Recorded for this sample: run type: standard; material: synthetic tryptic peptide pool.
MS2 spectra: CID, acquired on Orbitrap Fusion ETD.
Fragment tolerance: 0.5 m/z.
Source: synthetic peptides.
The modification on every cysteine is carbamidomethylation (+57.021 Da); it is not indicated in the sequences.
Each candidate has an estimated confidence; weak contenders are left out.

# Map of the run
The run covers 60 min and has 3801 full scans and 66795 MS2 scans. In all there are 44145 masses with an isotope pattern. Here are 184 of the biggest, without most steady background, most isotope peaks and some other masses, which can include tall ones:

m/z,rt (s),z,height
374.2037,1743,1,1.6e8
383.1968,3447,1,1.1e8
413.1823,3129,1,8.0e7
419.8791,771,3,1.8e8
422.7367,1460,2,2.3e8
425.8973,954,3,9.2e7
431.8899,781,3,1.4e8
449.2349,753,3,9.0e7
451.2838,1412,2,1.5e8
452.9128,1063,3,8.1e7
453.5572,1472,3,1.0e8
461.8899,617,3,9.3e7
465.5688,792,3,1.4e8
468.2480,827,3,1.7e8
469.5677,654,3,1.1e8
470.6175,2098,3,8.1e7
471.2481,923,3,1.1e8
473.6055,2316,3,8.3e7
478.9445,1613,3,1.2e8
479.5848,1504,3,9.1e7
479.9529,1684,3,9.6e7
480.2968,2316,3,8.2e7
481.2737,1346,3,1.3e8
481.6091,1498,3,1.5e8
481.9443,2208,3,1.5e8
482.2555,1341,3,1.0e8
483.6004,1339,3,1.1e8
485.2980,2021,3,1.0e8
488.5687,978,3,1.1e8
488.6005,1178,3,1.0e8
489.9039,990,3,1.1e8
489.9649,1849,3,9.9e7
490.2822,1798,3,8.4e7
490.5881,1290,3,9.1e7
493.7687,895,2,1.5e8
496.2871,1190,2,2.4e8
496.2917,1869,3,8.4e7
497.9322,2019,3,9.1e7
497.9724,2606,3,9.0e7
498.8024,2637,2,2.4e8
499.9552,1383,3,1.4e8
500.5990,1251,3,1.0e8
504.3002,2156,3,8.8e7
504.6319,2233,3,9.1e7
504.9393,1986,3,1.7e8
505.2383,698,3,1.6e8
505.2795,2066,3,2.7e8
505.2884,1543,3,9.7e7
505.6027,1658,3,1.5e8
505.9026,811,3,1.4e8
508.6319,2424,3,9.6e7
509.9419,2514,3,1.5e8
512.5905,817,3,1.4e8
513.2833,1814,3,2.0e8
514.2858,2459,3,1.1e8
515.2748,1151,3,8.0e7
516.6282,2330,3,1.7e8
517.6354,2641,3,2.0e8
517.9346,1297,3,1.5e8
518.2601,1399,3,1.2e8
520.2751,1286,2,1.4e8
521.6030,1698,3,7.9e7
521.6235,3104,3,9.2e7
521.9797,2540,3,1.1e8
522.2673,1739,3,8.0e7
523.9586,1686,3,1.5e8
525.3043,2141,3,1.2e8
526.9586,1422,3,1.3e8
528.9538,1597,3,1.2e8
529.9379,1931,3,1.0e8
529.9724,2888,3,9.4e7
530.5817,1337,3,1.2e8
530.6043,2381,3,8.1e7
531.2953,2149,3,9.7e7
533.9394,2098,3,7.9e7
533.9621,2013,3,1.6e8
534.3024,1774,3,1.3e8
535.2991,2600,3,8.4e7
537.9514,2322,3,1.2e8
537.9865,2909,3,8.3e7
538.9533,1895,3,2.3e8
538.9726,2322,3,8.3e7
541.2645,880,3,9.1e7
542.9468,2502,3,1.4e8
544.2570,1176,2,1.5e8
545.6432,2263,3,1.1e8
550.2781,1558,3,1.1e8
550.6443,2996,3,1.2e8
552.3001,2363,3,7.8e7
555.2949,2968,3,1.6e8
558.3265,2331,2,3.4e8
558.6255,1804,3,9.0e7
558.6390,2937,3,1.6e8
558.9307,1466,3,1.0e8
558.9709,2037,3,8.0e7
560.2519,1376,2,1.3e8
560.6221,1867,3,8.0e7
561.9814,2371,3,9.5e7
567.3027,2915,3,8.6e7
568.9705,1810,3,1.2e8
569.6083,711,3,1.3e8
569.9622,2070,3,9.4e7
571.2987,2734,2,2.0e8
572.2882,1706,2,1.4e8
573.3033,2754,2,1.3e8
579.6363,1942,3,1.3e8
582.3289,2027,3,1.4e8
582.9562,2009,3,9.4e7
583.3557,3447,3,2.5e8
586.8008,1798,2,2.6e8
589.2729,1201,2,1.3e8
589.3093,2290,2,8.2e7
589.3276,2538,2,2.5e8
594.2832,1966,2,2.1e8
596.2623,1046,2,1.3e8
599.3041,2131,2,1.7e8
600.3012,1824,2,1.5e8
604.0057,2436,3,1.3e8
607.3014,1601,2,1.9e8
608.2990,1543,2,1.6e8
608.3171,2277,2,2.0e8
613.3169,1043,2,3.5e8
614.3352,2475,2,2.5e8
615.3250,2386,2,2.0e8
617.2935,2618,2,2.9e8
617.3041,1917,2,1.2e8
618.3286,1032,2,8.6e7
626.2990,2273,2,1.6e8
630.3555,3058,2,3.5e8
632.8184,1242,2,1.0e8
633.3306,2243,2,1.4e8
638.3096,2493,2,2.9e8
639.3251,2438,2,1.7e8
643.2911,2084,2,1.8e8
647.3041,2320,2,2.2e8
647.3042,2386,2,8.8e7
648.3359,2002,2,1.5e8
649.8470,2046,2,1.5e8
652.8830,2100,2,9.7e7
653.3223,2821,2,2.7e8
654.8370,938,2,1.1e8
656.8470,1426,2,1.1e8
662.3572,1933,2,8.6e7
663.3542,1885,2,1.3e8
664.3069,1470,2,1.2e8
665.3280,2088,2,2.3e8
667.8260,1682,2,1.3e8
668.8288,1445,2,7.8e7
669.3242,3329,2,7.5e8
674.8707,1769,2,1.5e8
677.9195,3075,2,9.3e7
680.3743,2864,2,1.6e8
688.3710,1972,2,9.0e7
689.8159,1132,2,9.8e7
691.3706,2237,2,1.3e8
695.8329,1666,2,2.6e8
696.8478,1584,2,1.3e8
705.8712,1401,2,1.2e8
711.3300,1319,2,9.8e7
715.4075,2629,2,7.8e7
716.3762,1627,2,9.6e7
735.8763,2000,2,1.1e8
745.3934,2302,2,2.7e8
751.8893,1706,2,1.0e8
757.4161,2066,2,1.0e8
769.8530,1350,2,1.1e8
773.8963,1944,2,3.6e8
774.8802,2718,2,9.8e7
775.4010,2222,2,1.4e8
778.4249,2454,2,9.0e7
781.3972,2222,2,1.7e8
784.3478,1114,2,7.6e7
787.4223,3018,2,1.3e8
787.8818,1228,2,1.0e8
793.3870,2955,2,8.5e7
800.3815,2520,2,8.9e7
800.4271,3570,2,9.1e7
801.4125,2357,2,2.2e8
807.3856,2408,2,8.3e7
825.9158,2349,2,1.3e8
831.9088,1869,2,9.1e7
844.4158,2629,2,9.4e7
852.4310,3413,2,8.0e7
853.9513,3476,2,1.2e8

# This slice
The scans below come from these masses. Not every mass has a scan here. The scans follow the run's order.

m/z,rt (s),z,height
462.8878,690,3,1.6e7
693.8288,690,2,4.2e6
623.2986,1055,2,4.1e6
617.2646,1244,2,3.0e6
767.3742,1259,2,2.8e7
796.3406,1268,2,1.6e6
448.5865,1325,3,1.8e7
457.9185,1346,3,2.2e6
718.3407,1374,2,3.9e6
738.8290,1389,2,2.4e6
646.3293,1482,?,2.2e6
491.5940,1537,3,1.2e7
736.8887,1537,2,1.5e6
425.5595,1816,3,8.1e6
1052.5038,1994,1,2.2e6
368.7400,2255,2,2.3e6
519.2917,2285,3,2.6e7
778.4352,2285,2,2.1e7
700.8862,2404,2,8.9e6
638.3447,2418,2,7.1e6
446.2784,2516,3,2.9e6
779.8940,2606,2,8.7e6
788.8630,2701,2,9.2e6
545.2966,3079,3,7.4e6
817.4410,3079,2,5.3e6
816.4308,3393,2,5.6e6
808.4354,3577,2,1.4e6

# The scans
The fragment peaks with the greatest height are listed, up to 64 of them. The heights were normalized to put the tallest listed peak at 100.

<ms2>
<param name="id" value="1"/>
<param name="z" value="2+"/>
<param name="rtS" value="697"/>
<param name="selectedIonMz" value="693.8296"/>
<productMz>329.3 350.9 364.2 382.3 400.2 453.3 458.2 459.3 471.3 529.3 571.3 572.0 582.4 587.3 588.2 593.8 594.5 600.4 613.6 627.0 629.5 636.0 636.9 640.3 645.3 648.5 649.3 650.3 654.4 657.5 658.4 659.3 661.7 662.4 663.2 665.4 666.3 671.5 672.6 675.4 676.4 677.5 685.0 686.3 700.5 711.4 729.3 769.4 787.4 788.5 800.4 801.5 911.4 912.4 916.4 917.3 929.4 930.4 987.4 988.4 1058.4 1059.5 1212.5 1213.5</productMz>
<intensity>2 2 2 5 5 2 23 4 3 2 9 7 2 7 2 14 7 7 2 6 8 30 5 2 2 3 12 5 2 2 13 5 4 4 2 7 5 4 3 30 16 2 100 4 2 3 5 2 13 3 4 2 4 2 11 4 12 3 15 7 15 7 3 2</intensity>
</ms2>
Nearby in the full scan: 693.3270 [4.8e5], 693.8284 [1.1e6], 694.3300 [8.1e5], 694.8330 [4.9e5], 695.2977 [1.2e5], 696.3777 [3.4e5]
Fragment assignments: b3 329.3, b4-18 382.3, b4 400.2, b5-18 453.3, y4 458.2, y4 13C 459.3, b5 471.3, b6-18 582.4, y5 587.3, y5 13C 588.2, y11(2+) 593.8, b6 600.4, y6-18 640.3, y12-18(2+) 649.3, y6 or y12(2+) 658.4, prec-18(2+) 685.0, b7-18 711.4, b7 729.3, y7 787.4, y7 13C 788.5, b8 800.4, b8 13C 801.5, b9-18 911.4, y8 916.4, y8 13C 917.3, b9 929.4, b9 13C 930.4, y9 987.4, y9 13C 988.4, y10 1058.4, y10 13C 1059.5, b12 1212.5, b12 13C 1213.5
Suggested sequence: AEKAAEEAEPADR (0.99)

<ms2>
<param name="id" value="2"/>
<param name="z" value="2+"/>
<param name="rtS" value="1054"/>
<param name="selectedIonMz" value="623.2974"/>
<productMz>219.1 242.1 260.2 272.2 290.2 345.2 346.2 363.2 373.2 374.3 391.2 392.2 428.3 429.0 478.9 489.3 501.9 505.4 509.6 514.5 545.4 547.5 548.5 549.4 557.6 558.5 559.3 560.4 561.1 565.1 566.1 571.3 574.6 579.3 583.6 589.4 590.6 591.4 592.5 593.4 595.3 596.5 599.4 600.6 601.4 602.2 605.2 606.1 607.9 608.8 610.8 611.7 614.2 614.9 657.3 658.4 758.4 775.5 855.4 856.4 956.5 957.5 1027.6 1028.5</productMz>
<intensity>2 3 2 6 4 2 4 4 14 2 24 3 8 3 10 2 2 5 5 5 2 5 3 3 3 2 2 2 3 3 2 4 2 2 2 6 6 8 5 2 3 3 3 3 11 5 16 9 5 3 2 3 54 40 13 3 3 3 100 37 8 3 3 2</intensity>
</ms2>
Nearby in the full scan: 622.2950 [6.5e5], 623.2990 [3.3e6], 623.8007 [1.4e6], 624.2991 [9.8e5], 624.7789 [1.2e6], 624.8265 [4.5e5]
Fragment assignments: b2 219.1, b3-18 272.2, b3 290.2, a4 363.2, b4-18 373.2, b4-18 13C 374.3, b4 391.2, b4 13C 392.2, y9(2+) 428.3, y10(2+) 478.9, y5 489.3, b6-18 571.3, b6 589.4, prec-18(2+) 614.2, y7 657.3, y8 758.4, y9 855.4, y9 13C 856.4, y10 956.5, y10 13C 957.5, y11 1027.6, y11 13C 1028.5
Suggested sequence: MSATPTPAGEGAR (0.99)

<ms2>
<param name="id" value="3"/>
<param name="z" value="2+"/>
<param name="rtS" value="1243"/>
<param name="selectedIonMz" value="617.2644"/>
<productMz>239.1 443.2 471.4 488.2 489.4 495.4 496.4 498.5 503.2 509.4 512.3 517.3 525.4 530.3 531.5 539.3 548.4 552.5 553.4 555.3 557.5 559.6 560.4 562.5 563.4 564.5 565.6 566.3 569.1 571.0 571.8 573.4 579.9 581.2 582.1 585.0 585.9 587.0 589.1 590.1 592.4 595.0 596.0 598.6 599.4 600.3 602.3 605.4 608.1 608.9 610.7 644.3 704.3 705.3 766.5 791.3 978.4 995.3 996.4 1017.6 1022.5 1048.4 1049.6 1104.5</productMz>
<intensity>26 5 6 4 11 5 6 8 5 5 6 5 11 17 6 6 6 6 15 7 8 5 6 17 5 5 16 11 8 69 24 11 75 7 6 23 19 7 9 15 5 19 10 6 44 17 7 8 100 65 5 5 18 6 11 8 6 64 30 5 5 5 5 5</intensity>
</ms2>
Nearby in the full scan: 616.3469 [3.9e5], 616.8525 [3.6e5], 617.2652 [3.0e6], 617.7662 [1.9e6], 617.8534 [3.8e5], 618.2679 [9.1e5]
Fragment assignments: y2 239.1, y4 443.2, b9(2+) 498.5, b5-18 512.3, b5 530.3, b5 13C 531.5, b10(2+) or y10-18(2+) 579.9, y10(2+) 589.1, y5 590.1, prec-18(2+) 608.1, b6 644.3, y6 704.3, y6 13C 705.3, b7 791.3, b9-17 978.4, b9 995.3, b9 13C 996.4, y9 1048.4
Suggested sequence: GKNTENM[+15.9949]GFYG (0.99)

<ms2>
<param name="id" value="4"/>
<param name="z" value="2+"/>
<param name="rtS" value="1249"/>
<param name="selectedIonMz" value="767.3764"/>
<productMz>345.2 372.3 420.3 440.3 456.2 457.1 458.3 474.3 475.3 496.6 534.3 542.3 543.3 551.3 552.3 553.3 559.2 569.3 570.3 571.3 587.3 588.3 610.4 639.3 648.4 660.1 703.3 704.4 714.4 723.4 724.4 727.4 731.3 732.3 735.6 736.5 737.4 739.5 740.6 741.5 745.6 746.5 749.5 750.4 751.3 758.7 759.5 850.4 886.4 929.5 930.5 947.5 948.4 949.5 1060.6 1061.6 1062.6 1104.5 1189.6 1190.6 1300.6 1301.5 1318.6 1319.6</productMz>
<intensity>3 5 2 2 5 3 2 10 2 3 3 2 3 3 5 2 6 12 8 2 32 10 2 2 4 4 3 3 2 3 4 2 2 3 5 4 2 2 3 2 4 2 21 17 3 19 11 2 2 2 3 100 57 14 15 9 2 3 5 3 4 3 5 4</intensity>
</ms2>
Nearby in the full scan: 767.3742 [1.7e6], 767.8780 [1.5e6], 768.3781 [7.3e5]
Fragment assignments: b3 345.2, y4 420.3, b4-18 456.2, b4 or y9(2+) 474.3, y5 534.3, a5 559.2, b5-18 569.3, b5 587.3, b5 13C 588.3, y6 648.4, y7-18 731.3, y7-17 732.3, y7 749.5, prec-18(2+) 758.7, y8 850.4, b8 886.4, y9-18 929.5, y9-17 930.5, y9 947.5, y9 13C 948.4, y10 1060.6, y10 13C 1061.6, y11 1189.6, y11 13C 1190.6, b12 1300.6, y12 1318.6, y12 13C 1319.6
Suggested sequence: SQEELPTTNNSVSK (0.99)

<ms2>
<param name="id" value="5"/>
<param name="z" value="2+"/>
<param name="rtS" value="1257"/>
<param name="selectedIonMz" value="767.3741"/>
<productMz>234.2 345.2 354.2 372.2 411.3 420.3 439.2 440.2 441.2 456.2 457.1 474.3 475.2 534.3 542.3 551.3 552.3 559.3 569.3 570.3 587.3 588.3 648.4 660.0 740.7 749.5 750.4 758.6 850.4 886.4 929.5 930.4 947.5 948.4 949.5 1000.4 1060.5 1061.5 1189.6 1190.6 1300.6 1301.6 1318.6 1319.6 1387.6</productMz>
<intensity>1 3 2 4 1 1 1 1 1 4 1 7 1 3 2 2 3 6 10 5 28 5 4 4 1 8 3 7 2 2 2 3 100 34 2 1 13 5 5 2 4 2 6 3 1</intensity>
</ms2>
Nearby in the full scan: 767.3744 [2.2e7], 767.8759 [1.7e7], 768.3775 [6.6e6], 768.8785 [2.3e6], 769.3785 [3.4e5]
The same precursor as scan 4 and at about the same time. Recurring here: scan 4's b8, y4, y5, y6, y9, y10, y11 and y12.
Fragment assignments: y2 234.2, b3 345.2, y4 420.3, b4-18 456.2, y5 534.3, a5 559.3, b5-18 569.3, b5 587.3, b5 13C 588.3, y6 648.4, y12(2+) 660.0, prec-18(2+) 758.6, b8 886.4, y9-18 929.5, y9-17 930.4, y9 947.5, y9 13C 948.4, b9 1000.4, y10 1060.5, y10 13C 1061.5, y11 1189.6, y11 13C 1190.6, y12 1318.6, y12 13C 1319.6, b13 1387.6
Suggested sequence: SQEELPTTNNSVSK (0.99)

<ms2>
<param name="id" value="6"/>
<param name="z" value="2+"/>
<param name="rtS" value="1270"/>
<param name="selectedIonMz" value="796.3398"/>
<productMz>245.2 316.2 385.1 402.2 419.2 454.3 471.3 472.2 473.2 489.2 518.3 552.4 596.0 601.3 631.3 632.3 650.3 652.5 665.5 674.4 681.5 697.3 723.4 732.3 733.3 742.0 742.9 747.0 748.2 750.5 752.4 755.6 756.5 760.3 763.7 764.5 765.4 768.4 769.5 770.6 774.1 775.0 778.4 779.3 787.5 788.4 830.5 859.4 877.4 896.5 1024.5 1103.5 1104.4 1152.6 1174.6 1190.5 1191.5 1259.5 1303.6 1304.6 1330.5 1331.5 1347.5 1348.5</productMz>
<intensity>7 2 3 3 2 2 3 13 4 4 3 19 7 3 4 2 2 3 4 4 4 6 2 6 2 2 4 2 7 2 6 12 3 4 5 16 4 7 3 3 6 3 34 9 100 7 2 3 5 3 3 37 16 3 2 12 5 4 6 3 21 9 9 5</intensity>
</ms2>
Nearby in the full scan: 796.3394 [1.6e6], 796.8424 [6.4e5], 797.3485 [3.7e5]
Fragment assignments: y2 245.2, y3 316.2, b3-17 385.1, b3 402.2, y4-18 454.3, b4-18 471.3, y4 472.2, y4 13C 473.2, b4 489.2, y9(2+) 552.4, y5 601.3, b6-18 697.3, y12(2+) 732.3, y6 748.2, prec-18(2+) 787.5, y7-18 859.4, y7 877.4, y9 1103.5, y9 13C 1104.4, y10 1190.5, y10 13C 1191.5, b10-17 1259.5, y11 1303.6, y11 13C 1304.6, b11-17 1330.5, b11-17 13C 1331.5, b11 1347.5, b11 13C 1348.5
Suggested sequence: QCLSPEEM[+15.9949]ERAPE (0.99)

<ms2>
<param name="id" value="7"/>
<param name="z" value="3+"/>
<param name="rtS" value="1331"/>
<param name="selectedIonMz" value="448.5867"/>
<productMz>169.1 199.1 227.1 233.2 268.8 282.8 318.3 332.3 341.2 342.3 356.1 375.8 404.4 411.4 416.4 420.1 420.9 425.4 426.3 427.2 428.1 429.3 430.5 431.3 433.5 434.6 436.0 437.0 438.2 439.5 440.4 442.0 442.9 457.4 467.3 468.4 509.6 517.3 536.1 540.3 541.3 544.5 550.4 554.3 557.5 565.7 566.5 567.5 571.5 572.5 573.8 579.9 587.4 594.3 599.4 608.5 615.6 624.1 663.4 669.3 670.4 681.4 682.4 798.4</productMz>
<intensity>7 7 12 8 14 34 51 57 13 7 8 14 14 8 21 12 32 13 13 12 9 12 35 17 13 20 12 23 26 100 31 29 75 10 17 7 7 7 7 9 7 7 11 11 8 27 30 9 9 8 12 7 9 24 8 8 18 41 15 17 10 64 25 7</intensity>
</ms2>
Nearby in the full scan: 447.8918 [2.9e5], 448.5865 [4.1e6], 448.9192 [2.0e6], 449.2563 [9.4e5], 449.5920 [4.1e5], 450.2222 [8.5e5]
Fragment assignments: b5(2+) 282.8, b6(2+) 332.3, y7(2+) 341.2, b7(2+) 375.8, b8(2+) 404.4, y4 438.2, y9(2+) 439.5, prec-18(3+) 442.9, b4 467.3, y6 594.3, b12(2+) 599.4, y12(2+) 624.1, b6 663.4, y7 681.4, y7 13C 682.4
Suggested sequence: PNRVPVSGVYAGK (0.99)

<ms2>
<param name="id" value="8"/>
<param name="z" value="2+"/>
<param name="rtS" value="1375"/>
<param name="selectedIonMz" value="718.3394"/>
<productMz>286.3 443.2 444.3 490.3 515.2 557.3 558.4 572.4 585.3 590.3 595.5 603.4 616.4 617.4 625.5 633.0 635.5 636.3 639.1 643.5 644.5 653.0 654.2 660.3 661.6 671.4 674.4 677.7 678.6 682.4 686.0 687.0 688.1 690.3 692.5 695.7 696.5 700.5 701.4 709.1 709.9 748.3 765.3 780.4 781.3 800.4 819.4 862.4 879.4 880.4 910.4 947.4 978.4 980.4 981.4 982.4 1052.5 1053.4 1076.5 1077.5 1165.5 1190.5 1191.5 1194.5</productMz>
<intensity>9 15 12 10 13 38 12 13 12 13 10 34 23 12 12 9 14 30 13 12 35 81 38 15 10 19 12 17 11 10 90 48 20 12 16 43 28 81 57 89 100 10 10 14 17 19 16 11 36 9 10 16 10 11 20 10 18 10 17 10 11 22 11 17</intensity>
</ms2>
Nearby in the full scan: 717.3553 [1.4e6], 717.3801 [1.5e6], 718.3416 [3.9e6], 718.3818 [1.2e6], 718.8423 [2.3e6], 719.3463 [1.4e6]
Fragment assignments: b5 557.3, b5 13C 558.4, y5 636.3, b11(2+) or y11-18(2+) 653.0, b6 671.4, prec-18(2+) 709.1, y6-17 748.3, y6 765.3, b7 800.4, y7 879.4, y7 13C 880.4, b8 947.4, y8 978.4, b9 1076.5, b9 13C 1077.5, b10 1190.5, b10 13C 1191.5, y10 1194.5
Suggested sequence: LKSEVNEM[+15.9949]ENNL (0.99)

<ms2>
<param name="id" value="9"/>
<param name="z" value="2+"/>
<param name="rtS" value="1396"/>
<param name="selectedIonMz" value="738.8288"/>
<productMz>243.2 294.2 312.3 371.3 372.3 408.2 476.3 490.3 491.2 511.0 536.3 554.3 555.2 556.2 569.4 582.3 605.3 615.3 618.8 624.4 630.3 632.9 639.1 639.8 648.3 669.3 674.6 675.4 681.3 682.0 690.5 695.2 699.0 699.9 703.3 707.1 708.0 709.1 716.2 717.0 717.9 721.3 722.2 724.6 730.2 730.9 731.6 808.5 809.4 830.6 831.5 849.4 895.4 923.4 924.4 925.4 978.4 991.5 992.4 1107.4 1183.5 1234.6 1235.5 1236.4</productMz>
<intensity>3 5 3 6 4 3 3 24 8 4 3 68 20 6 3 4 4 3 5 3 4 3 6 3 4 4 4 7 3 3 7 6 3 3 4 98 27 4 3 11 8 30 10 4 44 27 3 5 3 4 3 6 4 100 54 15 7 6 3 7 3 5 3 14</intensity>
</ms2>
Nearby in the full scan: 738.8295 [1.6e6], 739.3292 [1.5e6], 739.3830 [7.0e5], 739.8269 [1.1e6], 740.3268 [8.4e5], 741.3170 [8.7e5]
Fragment assignments: y4-18 536.3, y4 554.3, y4 13C 555.2, b5 582.3, y5 669.3, prec-18(2+) 730.2, b7 808.5, b7 13C 809.4, b8 923.4, b8 13C 924.4
Suggested sequence: PPVQCPEDPYM[+15.9949]K (0.95)

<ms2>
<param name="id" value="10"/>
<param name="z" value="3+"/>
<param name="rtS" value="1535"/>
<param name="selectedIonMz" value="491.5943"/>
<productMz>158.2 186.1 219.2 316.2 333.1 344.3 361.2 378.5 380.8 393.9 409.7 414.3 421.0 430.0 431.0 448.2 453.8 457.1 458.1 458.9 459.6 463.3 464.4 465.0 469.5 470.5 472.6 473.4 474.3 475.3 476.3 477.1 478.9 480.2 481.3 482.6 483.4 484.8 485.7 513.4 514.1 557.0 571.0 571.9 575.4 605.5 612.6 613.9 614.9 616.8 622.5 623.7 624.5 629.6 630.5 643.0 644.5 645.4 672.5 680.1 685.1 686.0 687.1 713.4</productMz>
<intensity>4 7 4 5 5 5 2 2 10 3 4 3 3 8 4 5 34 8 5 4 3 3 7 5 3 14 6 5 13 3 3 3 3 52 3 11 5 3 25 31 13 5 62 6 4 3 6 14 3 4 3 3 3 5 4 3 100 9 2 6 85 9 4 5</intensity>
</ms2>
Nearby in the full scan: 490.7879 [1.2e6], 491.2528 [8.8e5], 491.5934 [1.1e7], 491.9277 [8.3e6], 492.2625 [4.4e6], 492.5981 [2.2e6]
Fragment assignments: b2 186.1, b3 333.1, y11(3+) 380.8, b4 448.2, y13(3+) 453.8, prec-18(3+) 485.7, y10(2+) 513.4, y11(2+) 571.0, y12(2+) 644.5
Suggested sequence: NAM[+15.9949]DPAAVGSRVLR (0.99)

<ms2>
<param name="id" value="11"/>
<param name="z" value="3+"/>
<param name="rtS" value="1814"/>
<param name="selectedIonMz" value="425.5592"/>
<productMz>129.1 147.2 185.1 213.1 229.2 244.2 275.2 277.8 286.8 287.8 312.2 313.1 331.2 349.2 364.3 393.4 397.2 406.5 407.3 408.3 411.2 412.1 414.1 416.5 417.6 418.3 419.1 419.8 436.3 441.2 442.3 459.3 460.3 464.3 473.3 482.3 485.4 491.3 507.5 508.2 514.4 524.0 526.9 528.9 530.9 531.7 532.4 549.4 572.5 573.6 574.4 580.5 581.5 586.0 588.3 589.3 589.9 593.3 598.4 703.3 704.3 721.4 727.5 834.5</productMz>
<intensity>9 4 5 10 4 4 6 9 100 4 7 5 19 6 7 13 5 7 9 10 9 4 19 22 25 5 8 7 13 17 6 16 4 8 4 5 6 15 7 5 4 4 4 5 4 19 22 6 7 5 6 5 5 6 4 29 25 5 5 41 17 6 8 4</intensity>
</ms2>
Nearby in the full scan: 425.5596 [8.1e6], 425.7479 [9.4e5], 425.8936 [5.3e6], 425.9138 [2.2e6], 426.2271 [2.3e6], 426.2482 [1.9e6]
Fragment assignments: y1-18 129.1, y1 147.2, a2 185.1, b2 213.1, y2 244.2, y5-18(2+) 277.8, y5(2+) 286.8, b3 312.2, y3 331.2, y10(3+) 393.4, y7(2+) 417.6, b4 441.2, y4 459.3, y4 13C 460.3, y8(2+) 482.3, y9(2+) 531.7, y5 572.5, b5 588.3, y10(2+) 589.3, b6 703.3, b6 13C 704.3, y7 834.5
Suggested sequence: PDVEFDIKSPK (0.99)

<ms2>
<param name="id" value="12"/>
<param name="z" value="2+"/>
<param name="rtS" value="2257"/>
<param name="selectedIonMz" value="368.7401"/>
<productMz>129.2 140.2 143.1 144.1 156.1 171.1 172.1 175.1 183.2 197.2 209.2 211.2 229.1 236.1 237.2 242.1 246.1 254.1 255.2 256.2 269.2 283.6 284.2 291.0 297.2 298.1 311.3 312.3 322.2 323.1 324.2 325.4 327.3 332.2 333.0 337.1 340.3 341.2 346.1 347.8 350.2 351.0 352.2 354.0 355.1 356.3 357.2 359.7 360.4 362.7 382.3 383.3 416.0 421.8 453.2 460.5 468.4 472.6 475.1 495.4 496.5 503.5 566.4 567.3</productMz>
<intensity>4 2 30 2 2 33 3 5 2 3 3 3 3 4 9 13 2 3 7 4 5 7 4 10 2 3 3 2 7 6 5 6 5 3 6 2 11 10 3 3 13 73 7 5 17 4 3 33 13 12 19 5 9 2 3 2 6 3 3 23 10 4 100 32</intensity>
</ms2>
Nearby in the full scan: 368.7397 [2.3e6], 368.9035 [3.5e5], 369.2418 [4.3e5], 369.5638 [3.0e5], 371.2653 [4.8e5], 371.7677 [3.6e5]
Fragment assignments: a2 143.1, y1 156.1, b2 171.1, b3 242.1, y2 269.2, y6(2+) 340.3, b4 355.1, b4 13C 356.3, prec-18(2+) 359.7, y3 382.3, y3 13C 383.3, b5 468.4, y4 495.4, y4 13C 496.5, y5 566.4, y5 13C 567.3
Suggested sequence: GIAIIIH (0.99)

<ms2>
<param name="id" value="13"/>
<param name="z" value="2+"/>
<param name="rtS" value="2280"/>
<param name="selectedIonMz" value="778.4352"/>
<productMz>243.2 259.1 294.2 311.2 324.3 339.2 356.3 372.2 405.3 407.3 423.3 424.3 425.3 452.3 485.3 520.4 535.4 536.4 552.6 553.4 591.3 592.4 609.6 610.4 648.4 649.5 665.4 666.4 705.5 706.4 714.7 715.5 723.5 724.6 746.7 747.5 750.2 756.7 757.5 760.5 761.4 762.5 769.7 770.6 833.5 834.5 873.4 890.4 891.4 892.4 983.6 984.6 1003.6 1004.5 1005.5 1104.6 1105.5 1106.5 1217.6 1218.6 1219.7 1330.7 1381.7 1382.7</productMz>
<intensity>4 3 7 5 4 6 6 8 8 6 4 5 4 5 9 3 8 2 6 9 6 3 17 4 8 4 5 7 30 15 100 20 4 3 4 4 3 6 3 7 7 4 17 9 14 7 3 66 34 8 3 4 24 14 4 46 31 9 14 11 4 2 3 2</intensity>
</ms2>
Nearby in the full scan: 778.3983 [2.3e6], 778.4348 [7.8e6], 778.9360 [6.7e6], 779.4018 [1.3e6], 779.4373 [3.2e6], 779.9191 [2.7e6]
Fragment assignments: a4 311.2, b4 339.2, y3 405.3, a5 424.3, b5 452.3, b6-18 535.4, b6 553.4, y4 591.3, y4 13C 592.4, y10(2+) 609.6, b7-18 648.4, b7-18 13C 649.5, b7 666.4, y5 or b8-18 705.5, y12(2+) 714.7, b8 723.5, prec-18(2+) 769.7, y6 833.5, y7-17 873.4, y7 890.4, y7 13C 891.4, y8 1003.6, y8 13C 1004.5, y9 1104.6, y9 13C 1105.5, y10 1217.6, y10 13C 1218.6, b13 1381.7, b13 13C 1382.7
Suggested sequence: GAPIITLGKNWTER (0.99)

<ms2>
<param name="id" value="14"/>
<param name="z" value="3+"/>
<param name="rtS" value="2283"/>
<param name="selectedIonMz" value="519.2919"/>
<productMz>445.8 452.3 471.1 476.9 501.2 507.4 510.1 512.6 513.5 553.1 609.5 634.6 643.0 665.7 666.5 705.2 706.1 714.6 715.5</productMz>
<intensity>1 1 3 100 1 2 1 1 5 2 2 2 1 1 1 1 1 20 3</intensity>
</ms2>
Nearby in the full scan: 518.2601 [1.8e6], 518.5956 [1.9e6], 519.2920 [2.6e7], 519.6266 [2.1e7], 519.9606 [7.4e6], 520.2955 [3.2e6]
Fragment assignments: y12(3+) 476.9, prec-18(3+) 513.5, y10(2+) 609.5, y12(2+) 714.6
Suggested sequence: GAPIITLGKNWTER (0.99)

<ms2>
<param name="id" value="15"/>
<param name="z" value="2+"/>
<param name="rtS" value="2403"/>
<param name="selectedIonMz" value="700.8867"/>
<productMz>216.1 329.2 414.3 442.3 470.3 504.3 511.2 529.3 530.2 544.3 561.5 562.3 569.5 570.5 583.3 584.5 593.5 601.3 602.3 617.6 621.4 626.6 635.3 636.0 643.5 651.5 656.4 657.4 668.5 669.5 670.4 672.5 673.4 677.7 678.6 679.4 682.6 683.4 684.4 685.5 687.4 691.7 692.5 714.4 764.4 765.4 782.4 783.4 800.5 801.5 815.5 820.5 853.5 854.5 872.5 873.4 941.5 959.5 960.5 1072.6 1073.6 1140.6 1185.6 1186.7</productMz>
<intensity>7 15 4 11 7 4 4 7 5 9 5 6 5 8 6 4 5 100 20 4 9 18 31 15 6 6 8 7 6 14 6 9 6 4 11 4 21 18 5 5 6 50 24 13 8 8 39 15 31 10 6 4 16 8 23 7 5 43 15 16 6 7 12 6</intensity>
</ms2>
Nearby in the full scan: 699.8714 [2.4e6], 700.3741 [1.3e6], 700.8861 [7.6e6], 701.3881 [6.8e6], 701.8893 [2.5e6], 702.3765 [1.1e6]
Fragment assignments: b2 216.1, b3 329.2, a4 414.3, b4 442.3, y4 504.3, b5-18 511.2, b5 529.3, y5-18 583.3, y11(2+) 593.5, y5 601.3, y5 13C 602.3, b12(2+) 635.3, b7-18 669.5, b7 687.4, prec-18(2+) 691.7, y6 714.4, b8-18 782.4, b8 800.5, b8 13C 801.5, y7 815.5, y8 872.5, y8 13C 873.4, y9-18 941.5, y9 959.5, y9 13C 960.5, y10 1072.6, y10 13C 1073.6, b11 1140.6, y11 1185.6, y11 13C 1186.7
Suggested sequence: SQLLSGTLPKDEL (0.50) or SQILSGTLPKDEL (0.50)
The I/L forms fit the peaks equally well.

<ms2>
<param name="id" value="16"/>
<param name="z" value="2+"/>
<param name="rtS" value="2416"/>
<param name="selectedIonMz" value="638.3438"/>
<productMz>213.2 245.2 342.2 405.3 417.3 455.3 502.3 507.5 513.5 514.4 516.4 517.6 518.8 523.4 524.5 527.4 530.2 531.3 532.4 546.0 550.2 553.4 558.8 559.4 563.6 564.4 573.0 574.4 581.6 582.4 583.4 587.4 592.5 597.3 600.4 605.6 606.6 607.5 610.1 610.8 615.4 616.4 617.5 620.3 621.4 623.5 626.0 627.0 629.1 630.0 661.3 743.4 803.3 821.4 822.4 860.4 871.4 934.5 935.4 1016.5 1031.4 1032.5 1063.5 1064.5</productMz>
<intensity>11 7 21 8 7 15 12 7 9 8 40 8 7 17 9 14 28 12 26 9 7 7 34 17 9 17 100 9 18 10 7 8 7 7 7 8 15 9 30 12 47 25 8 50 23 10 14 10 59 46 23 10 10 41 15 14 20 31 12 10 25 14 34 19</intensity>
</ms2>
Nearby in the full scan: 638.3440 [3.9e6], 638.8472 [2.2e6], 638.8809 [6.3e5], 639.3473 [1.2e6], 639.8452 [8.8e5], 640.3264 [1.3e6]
Fragment assignments: b2 213.2, y2 245.2, b3 342.2, y3 405.3, b4 455.3, b8(2+) 516.4, y8(2+) 532.4, b9(2+) or y9-18(2+) 573.0, a5 587.4, b5-18 597.3, b5 615.4, b5 13C 616.4, prec-18(2+) 629.1, y5 661.3, b6 743.4, y6 821.4, y6 13C 822.4, b7 871.4, y7 934.5, y7 13C 935.4, b8 1031.4, b8 13C 1032.5, y8 1063.5, y8 13C 1064.5
Suggested sequence: LVELCKQCLL (0.99)

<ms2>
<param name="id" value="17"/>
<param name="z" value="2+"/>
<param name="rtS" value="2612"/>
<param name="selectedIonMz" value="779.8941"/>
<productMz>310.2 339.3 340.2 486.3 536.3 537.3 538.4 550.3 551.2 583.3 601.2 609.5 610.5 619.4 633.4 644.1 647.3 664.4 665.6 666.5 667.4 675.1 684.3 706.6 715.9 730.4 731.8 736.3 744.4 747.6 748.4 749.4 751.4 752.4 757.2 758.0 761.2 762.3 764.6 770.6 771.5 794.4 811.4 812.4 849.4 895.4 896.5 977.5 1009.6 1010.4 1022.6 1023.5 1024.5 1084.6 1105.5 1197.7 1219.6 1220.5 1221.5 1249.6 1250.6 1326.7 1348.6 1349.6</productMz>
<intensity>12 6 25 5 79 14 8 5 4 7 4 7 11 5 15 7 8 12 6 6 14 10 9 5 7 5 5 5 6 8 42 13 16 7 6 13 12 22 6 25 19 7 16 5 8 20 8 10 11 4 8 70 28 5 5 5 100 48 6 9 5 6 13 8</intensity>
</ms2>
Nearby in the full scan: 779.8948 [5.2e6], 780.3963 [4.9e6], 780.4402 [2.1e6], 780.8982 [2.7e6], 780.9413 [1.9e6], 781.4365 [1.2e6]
Fragment assignments: y2 310.2, b3 340.2, y4 536.3, y4 13C 537.3, b5 550.3, y10(2+) 610.5, y5-18 633.4, b6-17 647.3, b6 664.4, y11(2+) 675.1, y6-18 730.4, y6 748.4, y6 13C 749.4, b7-17 794.4, b7 811.4, b7 13C 812.4, y7 895.4, y7 13C 896.5, y8 1009.6, y8 13C 1010.4, b9 1023.5, b9 13C 1024.5, y9-17 1105.5, y10 1219.6, y10 13C 1220.5, b11 1249.6, b11 13C 1250.6, y11 1348.6, y11 13C 1349.6
Suggested sequence: PLEPLNFPDPEYK (0.99)

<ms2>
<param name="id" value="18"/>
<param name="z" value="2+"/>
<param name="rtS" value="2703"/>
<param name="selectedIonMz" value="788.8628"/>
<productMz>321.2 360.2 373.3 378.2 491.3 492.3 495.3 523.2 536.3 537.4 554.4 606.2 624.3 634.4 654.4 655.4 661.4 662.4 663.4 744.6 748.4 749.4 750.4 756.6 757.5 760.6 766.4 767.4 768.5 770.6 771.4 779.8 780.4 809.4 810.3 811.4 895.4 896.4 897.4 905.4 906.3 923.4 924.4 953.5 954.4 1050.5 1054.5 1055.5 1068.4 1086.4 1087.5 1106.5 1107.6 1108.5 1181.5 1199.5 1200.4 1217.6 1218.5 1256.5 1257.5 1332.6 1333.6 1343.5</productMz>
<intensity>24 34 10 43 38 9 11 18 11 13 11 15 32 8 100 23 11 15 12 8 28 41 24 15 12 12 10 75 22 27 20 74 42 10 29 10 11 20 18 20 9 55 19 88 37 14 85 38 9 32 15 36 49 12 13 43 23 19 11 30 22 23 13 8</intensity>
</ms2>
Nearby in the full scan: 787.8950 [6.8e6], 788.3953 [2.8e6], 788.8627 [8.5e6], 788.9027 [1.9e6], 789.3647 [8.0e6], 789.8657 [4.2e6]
Fragment assignments: y3 321.2, b3 360.2, y4 378.2, y5 491.3, y5 13C 492.3, a4 495.3, b4 523.2, b5-18 606.2, b5 624.3, y6 654.4, y6 13C 655.4, y7 767.4, y7 13C 768.5, prec-18(2+) 779.8, b6 810.3, b6 13C 811.4, a7 895.4, b7-18 905.4, b7-18 13C 906.3, b7 923.4, b7 13C 924.4, y8 953.5, y8 13C 954.4, y9 1054.5, y9 13C 1055.5, b8-18 1068.4, b8 1086.4, b8 13C 1087.5, b9-18 1181.5, b9 1199.5, b9 13C 1200.4, y10 1217.6, y10 13C 1218.5, b10 1256.5, b10 13C 1257.5, y11 1332.6, y11 13C 1333.6, b11 1343.5
Suggested sequence: EDDYTWLYIGSSK (0.99)

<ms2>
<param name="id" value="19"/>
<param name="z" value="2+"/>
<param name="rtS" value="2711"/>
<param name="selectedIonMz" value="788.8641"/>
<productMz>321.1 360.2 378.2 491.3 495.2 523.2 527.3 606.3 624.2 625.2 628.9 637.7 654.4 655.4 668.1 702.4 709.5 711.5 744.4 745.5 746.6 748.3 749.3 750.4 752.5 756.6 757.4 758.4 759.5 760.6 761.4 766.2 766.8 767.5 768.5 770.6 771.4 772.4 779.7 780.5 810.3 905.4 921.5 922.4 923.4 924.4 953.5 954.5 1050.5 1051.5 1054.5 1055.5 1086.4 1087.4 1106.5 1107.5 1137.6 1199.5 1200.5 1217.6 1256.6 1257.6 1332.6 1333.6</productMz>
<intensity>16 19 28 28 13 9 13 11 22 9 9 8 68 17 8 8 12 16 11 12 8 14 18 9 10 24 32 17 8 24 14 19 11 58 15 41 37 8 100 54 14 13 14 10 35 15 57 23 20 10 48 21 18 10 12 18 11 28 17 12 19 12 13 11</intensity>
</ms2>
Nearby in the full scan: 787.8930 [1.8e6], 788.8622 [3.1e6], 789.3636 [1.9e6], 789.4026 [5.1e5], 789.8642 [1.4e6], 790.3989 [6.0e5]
Same precursor as scan 18 and at about the same time. Shared peaks include that scan's y4, y5, y6, y7, y8, y9, y10 and y11.
Fragment assignments: y3 321.1, b3 or y4-18 360.2, y4 378.2, y5 491.3, a4 495.2, b4 523.2, b5 624.2, b5 13C 625.2, y6 654.4, y6 13C 655.4, y7 767.5, y7 13C 768.5, prec-18(2+) 779.7, b6 810.3, b7-18 905.4, b7 923.4, b7 13C 924.4, y8 953.5, y8 13C 954.5, y9 1054.5, y9 13C 1055.5, b8 1086.4, b8 13C 1087.4, b9 1199.5, b9 13C 1200.5, y10 1217.6, b10 1256.6, b10 13C 1257.6, y11 1332.6, y11 13C 1333.6
Suggested sequence: EDDYTWLYIGSSK (0.99)

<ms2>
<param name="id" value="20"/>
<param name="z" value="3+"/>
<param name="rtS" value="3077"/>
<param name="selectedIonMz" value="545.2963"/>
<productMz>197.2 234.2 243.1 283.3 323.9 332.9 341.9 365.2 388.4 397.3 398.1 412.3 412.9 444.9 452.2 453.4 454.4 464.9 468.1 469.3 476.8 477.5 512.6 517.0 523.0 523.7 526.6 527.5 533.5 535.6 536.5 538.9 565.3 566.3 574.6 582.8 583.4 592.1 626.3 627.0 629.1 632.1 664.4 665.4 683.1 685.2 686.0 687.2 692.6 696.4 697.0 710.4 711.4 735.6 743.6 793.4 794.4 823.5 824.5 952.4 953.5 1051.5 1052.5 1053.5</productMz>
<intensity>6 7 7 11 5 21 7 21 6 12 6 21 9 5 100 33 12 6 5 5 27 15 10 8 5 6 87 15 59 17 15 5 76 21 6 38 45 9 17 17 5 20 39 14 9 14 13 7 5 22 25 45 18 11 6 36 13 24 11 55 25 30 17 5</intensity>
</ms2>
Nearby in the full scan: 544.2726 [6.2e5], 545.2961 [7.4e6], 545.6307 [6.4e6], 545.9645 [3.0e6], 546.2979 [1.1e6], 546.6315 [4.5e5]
Fragment assignments: y2 234.2, b2 243.1, y5(2+) 283.3, y6(2+) 332.9, y3 365.2, y7-18(2+) 388.4, y7(2+) 397.3, b7-18(2+) 412.3, y8-18(2+) 444.9, y4 452.2, y4 13C 453.4, b8-18(2+) 476.8, b9(2+) 535.6, y5 565.3, y5 13C 566.3, y10(2+) 574.6, b10-18(2+) 582.8, b10(2+) 592.1, b11-18(2+) 626.3, y11(2+) 632.1, y6 664.4, y6 13C 665.4, y12(2+) 696.4, b6-18 710.4, b13-18(2+) 735.6, y7 793.4, y7 13C 794.4, b7-18 823.5, b7-18 13C 824.5
Suggested sequence: EIEDKILEVLSMSK (0.99)

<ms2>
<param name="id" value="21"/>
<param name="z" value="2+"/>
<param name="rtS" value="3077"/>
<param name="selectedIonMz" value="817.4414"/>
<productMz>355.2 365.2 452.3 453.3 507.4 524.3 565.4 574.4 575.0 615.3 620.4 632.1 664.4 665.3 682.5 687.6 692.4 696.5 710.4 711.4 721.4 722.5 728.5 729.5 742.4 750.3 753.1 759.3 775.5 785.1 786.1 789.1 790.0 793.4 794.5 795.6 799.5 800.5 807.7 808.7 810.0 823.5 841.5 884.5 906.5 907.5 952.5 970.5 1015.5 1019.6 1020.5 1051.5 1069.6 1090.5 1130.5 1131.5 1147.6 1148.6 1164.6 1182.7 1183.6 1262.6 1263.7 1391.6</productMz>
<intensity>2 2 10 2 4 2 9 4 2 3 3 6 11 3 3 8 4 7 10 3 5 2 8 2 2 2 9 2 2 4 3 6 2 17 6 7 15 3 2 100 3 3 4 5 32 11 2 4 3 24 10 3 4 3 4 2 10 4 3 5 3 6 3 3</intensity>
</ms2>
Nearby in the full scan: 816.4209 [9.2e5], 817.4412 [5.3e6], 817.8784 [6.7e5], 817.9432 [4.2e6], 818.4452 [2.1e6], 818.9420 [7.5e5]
Same neutral mass as scan 20, at another charge and at about the same time. The peaks in common include scan 20's y3, y4, y5, y6, y7, y10(2+) and y12(2+).
Fragment assignments: y3 365.2, y4 452.3, y4 13C 453.3, y5 565.4, y10(2+) 574.4, b5 615.3, y6 664.4, y6 13C 665.3, y12(2+) 696.5, b6-18 710.4, b6 728.5, b6 13C 729.5, y13(2+) 753.1, y7-18 775.5, y7 793.4, y7 13C 794.5, prec-18(2+) 808.7, b7-18 823.5, b7 841.5, y8 906.5, y8 13C 907.5, b8-18 952.5, b8 970.5, y9 1019.6, y9 13C 1020.5, b9-18 1051.5, b9 1069.6, y10 1147.6, y10 13C 1148.6, b10-18 1164.6, b10 1182.7, b10 13C 1183.6, y11 1262.6, y11 13C 1263.7
Suggested sequence: EIEDKILEVLSMSK (0.99)

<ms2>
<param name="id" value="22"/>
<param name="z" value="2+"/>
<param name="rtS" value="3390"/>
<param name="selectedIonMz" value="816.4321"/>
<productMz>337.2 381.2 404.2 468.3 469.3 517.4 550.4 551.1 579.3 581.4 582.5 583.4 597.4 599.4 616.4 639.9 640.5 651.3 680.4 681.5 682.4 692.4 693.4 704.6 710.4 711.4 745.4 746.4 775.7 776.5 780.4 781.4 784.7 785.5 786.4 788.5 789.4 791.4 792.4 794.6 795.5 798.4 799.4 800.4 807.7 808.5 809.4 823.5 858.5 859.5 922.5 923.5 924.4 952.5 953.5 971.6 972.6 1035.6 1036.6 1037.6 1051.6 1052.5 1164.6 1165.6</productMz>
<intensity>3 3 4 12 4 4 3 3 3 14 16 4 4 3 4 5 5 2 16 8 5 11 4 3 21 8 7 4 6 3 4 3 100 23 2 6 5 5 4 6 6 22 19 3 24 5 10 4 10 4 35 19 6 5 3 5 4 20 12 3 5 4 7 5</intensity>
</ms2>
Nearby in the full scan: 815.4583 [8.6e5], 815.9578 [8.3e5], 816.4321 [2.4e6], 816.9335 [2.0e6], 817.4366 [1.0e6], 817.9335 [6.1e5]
Fragment assignments: y3 381.2, y4 468.3, b4 469.3, b5-18 579.3, y5 581.4, y10(2+) 582.5, b5 597.4, y11(2+) 639.9, y6 680.4, y6 13C 681.5, b6-18 692.4, b6 710.4, b6 13C 711.4, y7-18 791.4, prec-18(2+) 807.7, y7 809.4, b7 823.5, y8 922.5, y8 13C 923.5, b8 952.5, b8 13C 953.5, y9 1035.6, y9 13C 1036.6, b9 1051.6, b9 13C 1052.5, b10 1164.6, b10 13C 1165.6
Suggested sequence: E[-18.0106]IEDKILEVLSM[+15.9949]SK (0.65) or EIE[-18.0106]DKILEVLSM[+15.9949]SK (0.20)
The peaks do not settle the modification site.

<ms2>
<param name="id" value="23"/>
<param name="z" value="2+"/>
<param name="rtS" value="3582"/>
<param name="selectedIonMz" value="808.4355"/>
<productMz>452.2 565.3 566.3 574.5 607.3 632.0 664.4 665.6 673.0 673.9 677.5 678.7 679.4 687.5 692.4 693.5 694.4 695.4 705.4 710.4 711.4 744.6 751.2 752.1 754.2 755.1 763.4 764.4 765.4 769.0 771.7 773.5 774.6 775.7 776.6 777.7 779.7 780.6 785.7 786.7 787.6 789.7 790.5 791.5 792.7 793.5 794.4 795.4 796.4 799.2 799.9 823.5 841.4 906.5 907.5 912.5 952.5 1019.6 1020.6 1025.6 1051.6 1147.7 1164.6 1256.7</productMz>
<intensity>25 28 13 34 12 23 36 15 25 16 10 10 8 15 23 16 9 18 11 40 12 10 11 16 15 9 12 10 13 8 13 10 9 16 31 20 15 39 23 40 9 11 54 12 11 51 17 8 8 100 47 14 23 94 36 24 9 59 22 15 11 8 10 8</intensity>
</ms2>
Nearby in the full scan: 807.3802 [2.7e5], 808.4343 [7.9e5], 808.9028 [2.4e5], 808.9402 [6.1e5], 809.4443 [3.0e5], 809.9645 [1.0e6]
Against scan 20, the neutral mass is about 18.01 Da lighter. Recurring here: that scan's y4, y5, y6, y7, y10(2+) and y11(2+). Moved by the same mass, divided by the ion's charge: that scan's y12(2+) to 687.5.
Fragment assignments: y4 452.2, y5 565.3, y5 13C 566.3, y10(2+) 574.5, y11(2+) 632.0, y6 664.4, y12(2+) 687.5, b6-18 692.4, b6 710.4, b6 13C 711.4, y7 793.5, y7 13C 794.4, prec-18(2+) 799.2, b7 823.5, y8 906.5, y8 13C 907.5, b8 952.5, y9 1019.6, y9 13C 1020.6, b9 1051.6, y10 1147.7, b10 1164.6
Suggested sequence: EIE[-18.0106]DKILEVLSMSK (0.65) or EIED[-18.0106]KILEVLSMSK (0.15) or E[-18.0106]IEDKILEVLSMSK (0.05)
The peaks do not settle the modification site.

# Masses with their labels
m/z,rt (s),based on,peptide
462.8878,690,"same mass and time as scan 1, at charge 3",AEKAAEEAEPADR
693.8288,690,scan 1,AEKAAEEAEPADR
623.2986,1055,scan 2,MSATPTPAGEGAR
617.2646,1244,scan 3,GKNTENM[+15.9949]GFYG
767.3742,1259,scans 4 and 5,SQEELPTTNNSVSK
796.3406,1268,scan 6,QCLSPEEM[+15.9949]ERAPE
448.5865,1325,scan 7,PNRVPVSGVYAGK
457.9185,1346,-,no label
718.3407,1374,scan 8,LKSEVNEM[+15.9949]ENNL
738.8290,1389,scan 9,PPVQCPEDPYM[+15.9949]K
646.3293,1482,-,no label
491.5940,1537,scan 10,NAM[+15.9949]DPAAVGSRVLR
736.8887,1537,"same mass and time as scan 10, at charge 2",NAM[+15.9949]DPAAVGSRVLR
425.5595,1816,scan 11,PDVEFDIKSPK
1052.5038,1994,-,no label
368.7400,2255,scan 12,GIAIIIH
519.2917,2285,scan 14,GAPIITLGKNWTER
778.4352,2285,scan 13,GAPIITLGKNWTER
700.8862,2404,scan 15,SQLLSGTLPKDEL (I or L uncertain)
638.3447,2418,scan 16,LVELCKQCLL
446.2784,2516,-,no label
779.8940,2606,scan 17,PLEPLNFPDPEYK
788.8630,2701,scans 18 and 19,EDDYTWLYIGSSK
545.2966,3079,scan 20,EIEDKILEVLSMSK
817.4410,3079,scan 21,EIEDKILEVLSMSK
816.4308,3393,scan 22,E[-18.0106]IEDKILEVLSM[+15.9949]SK (site uncertain)
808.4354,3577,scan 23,EIE[-18.0106]DKILEVLSMSK (site uncertain)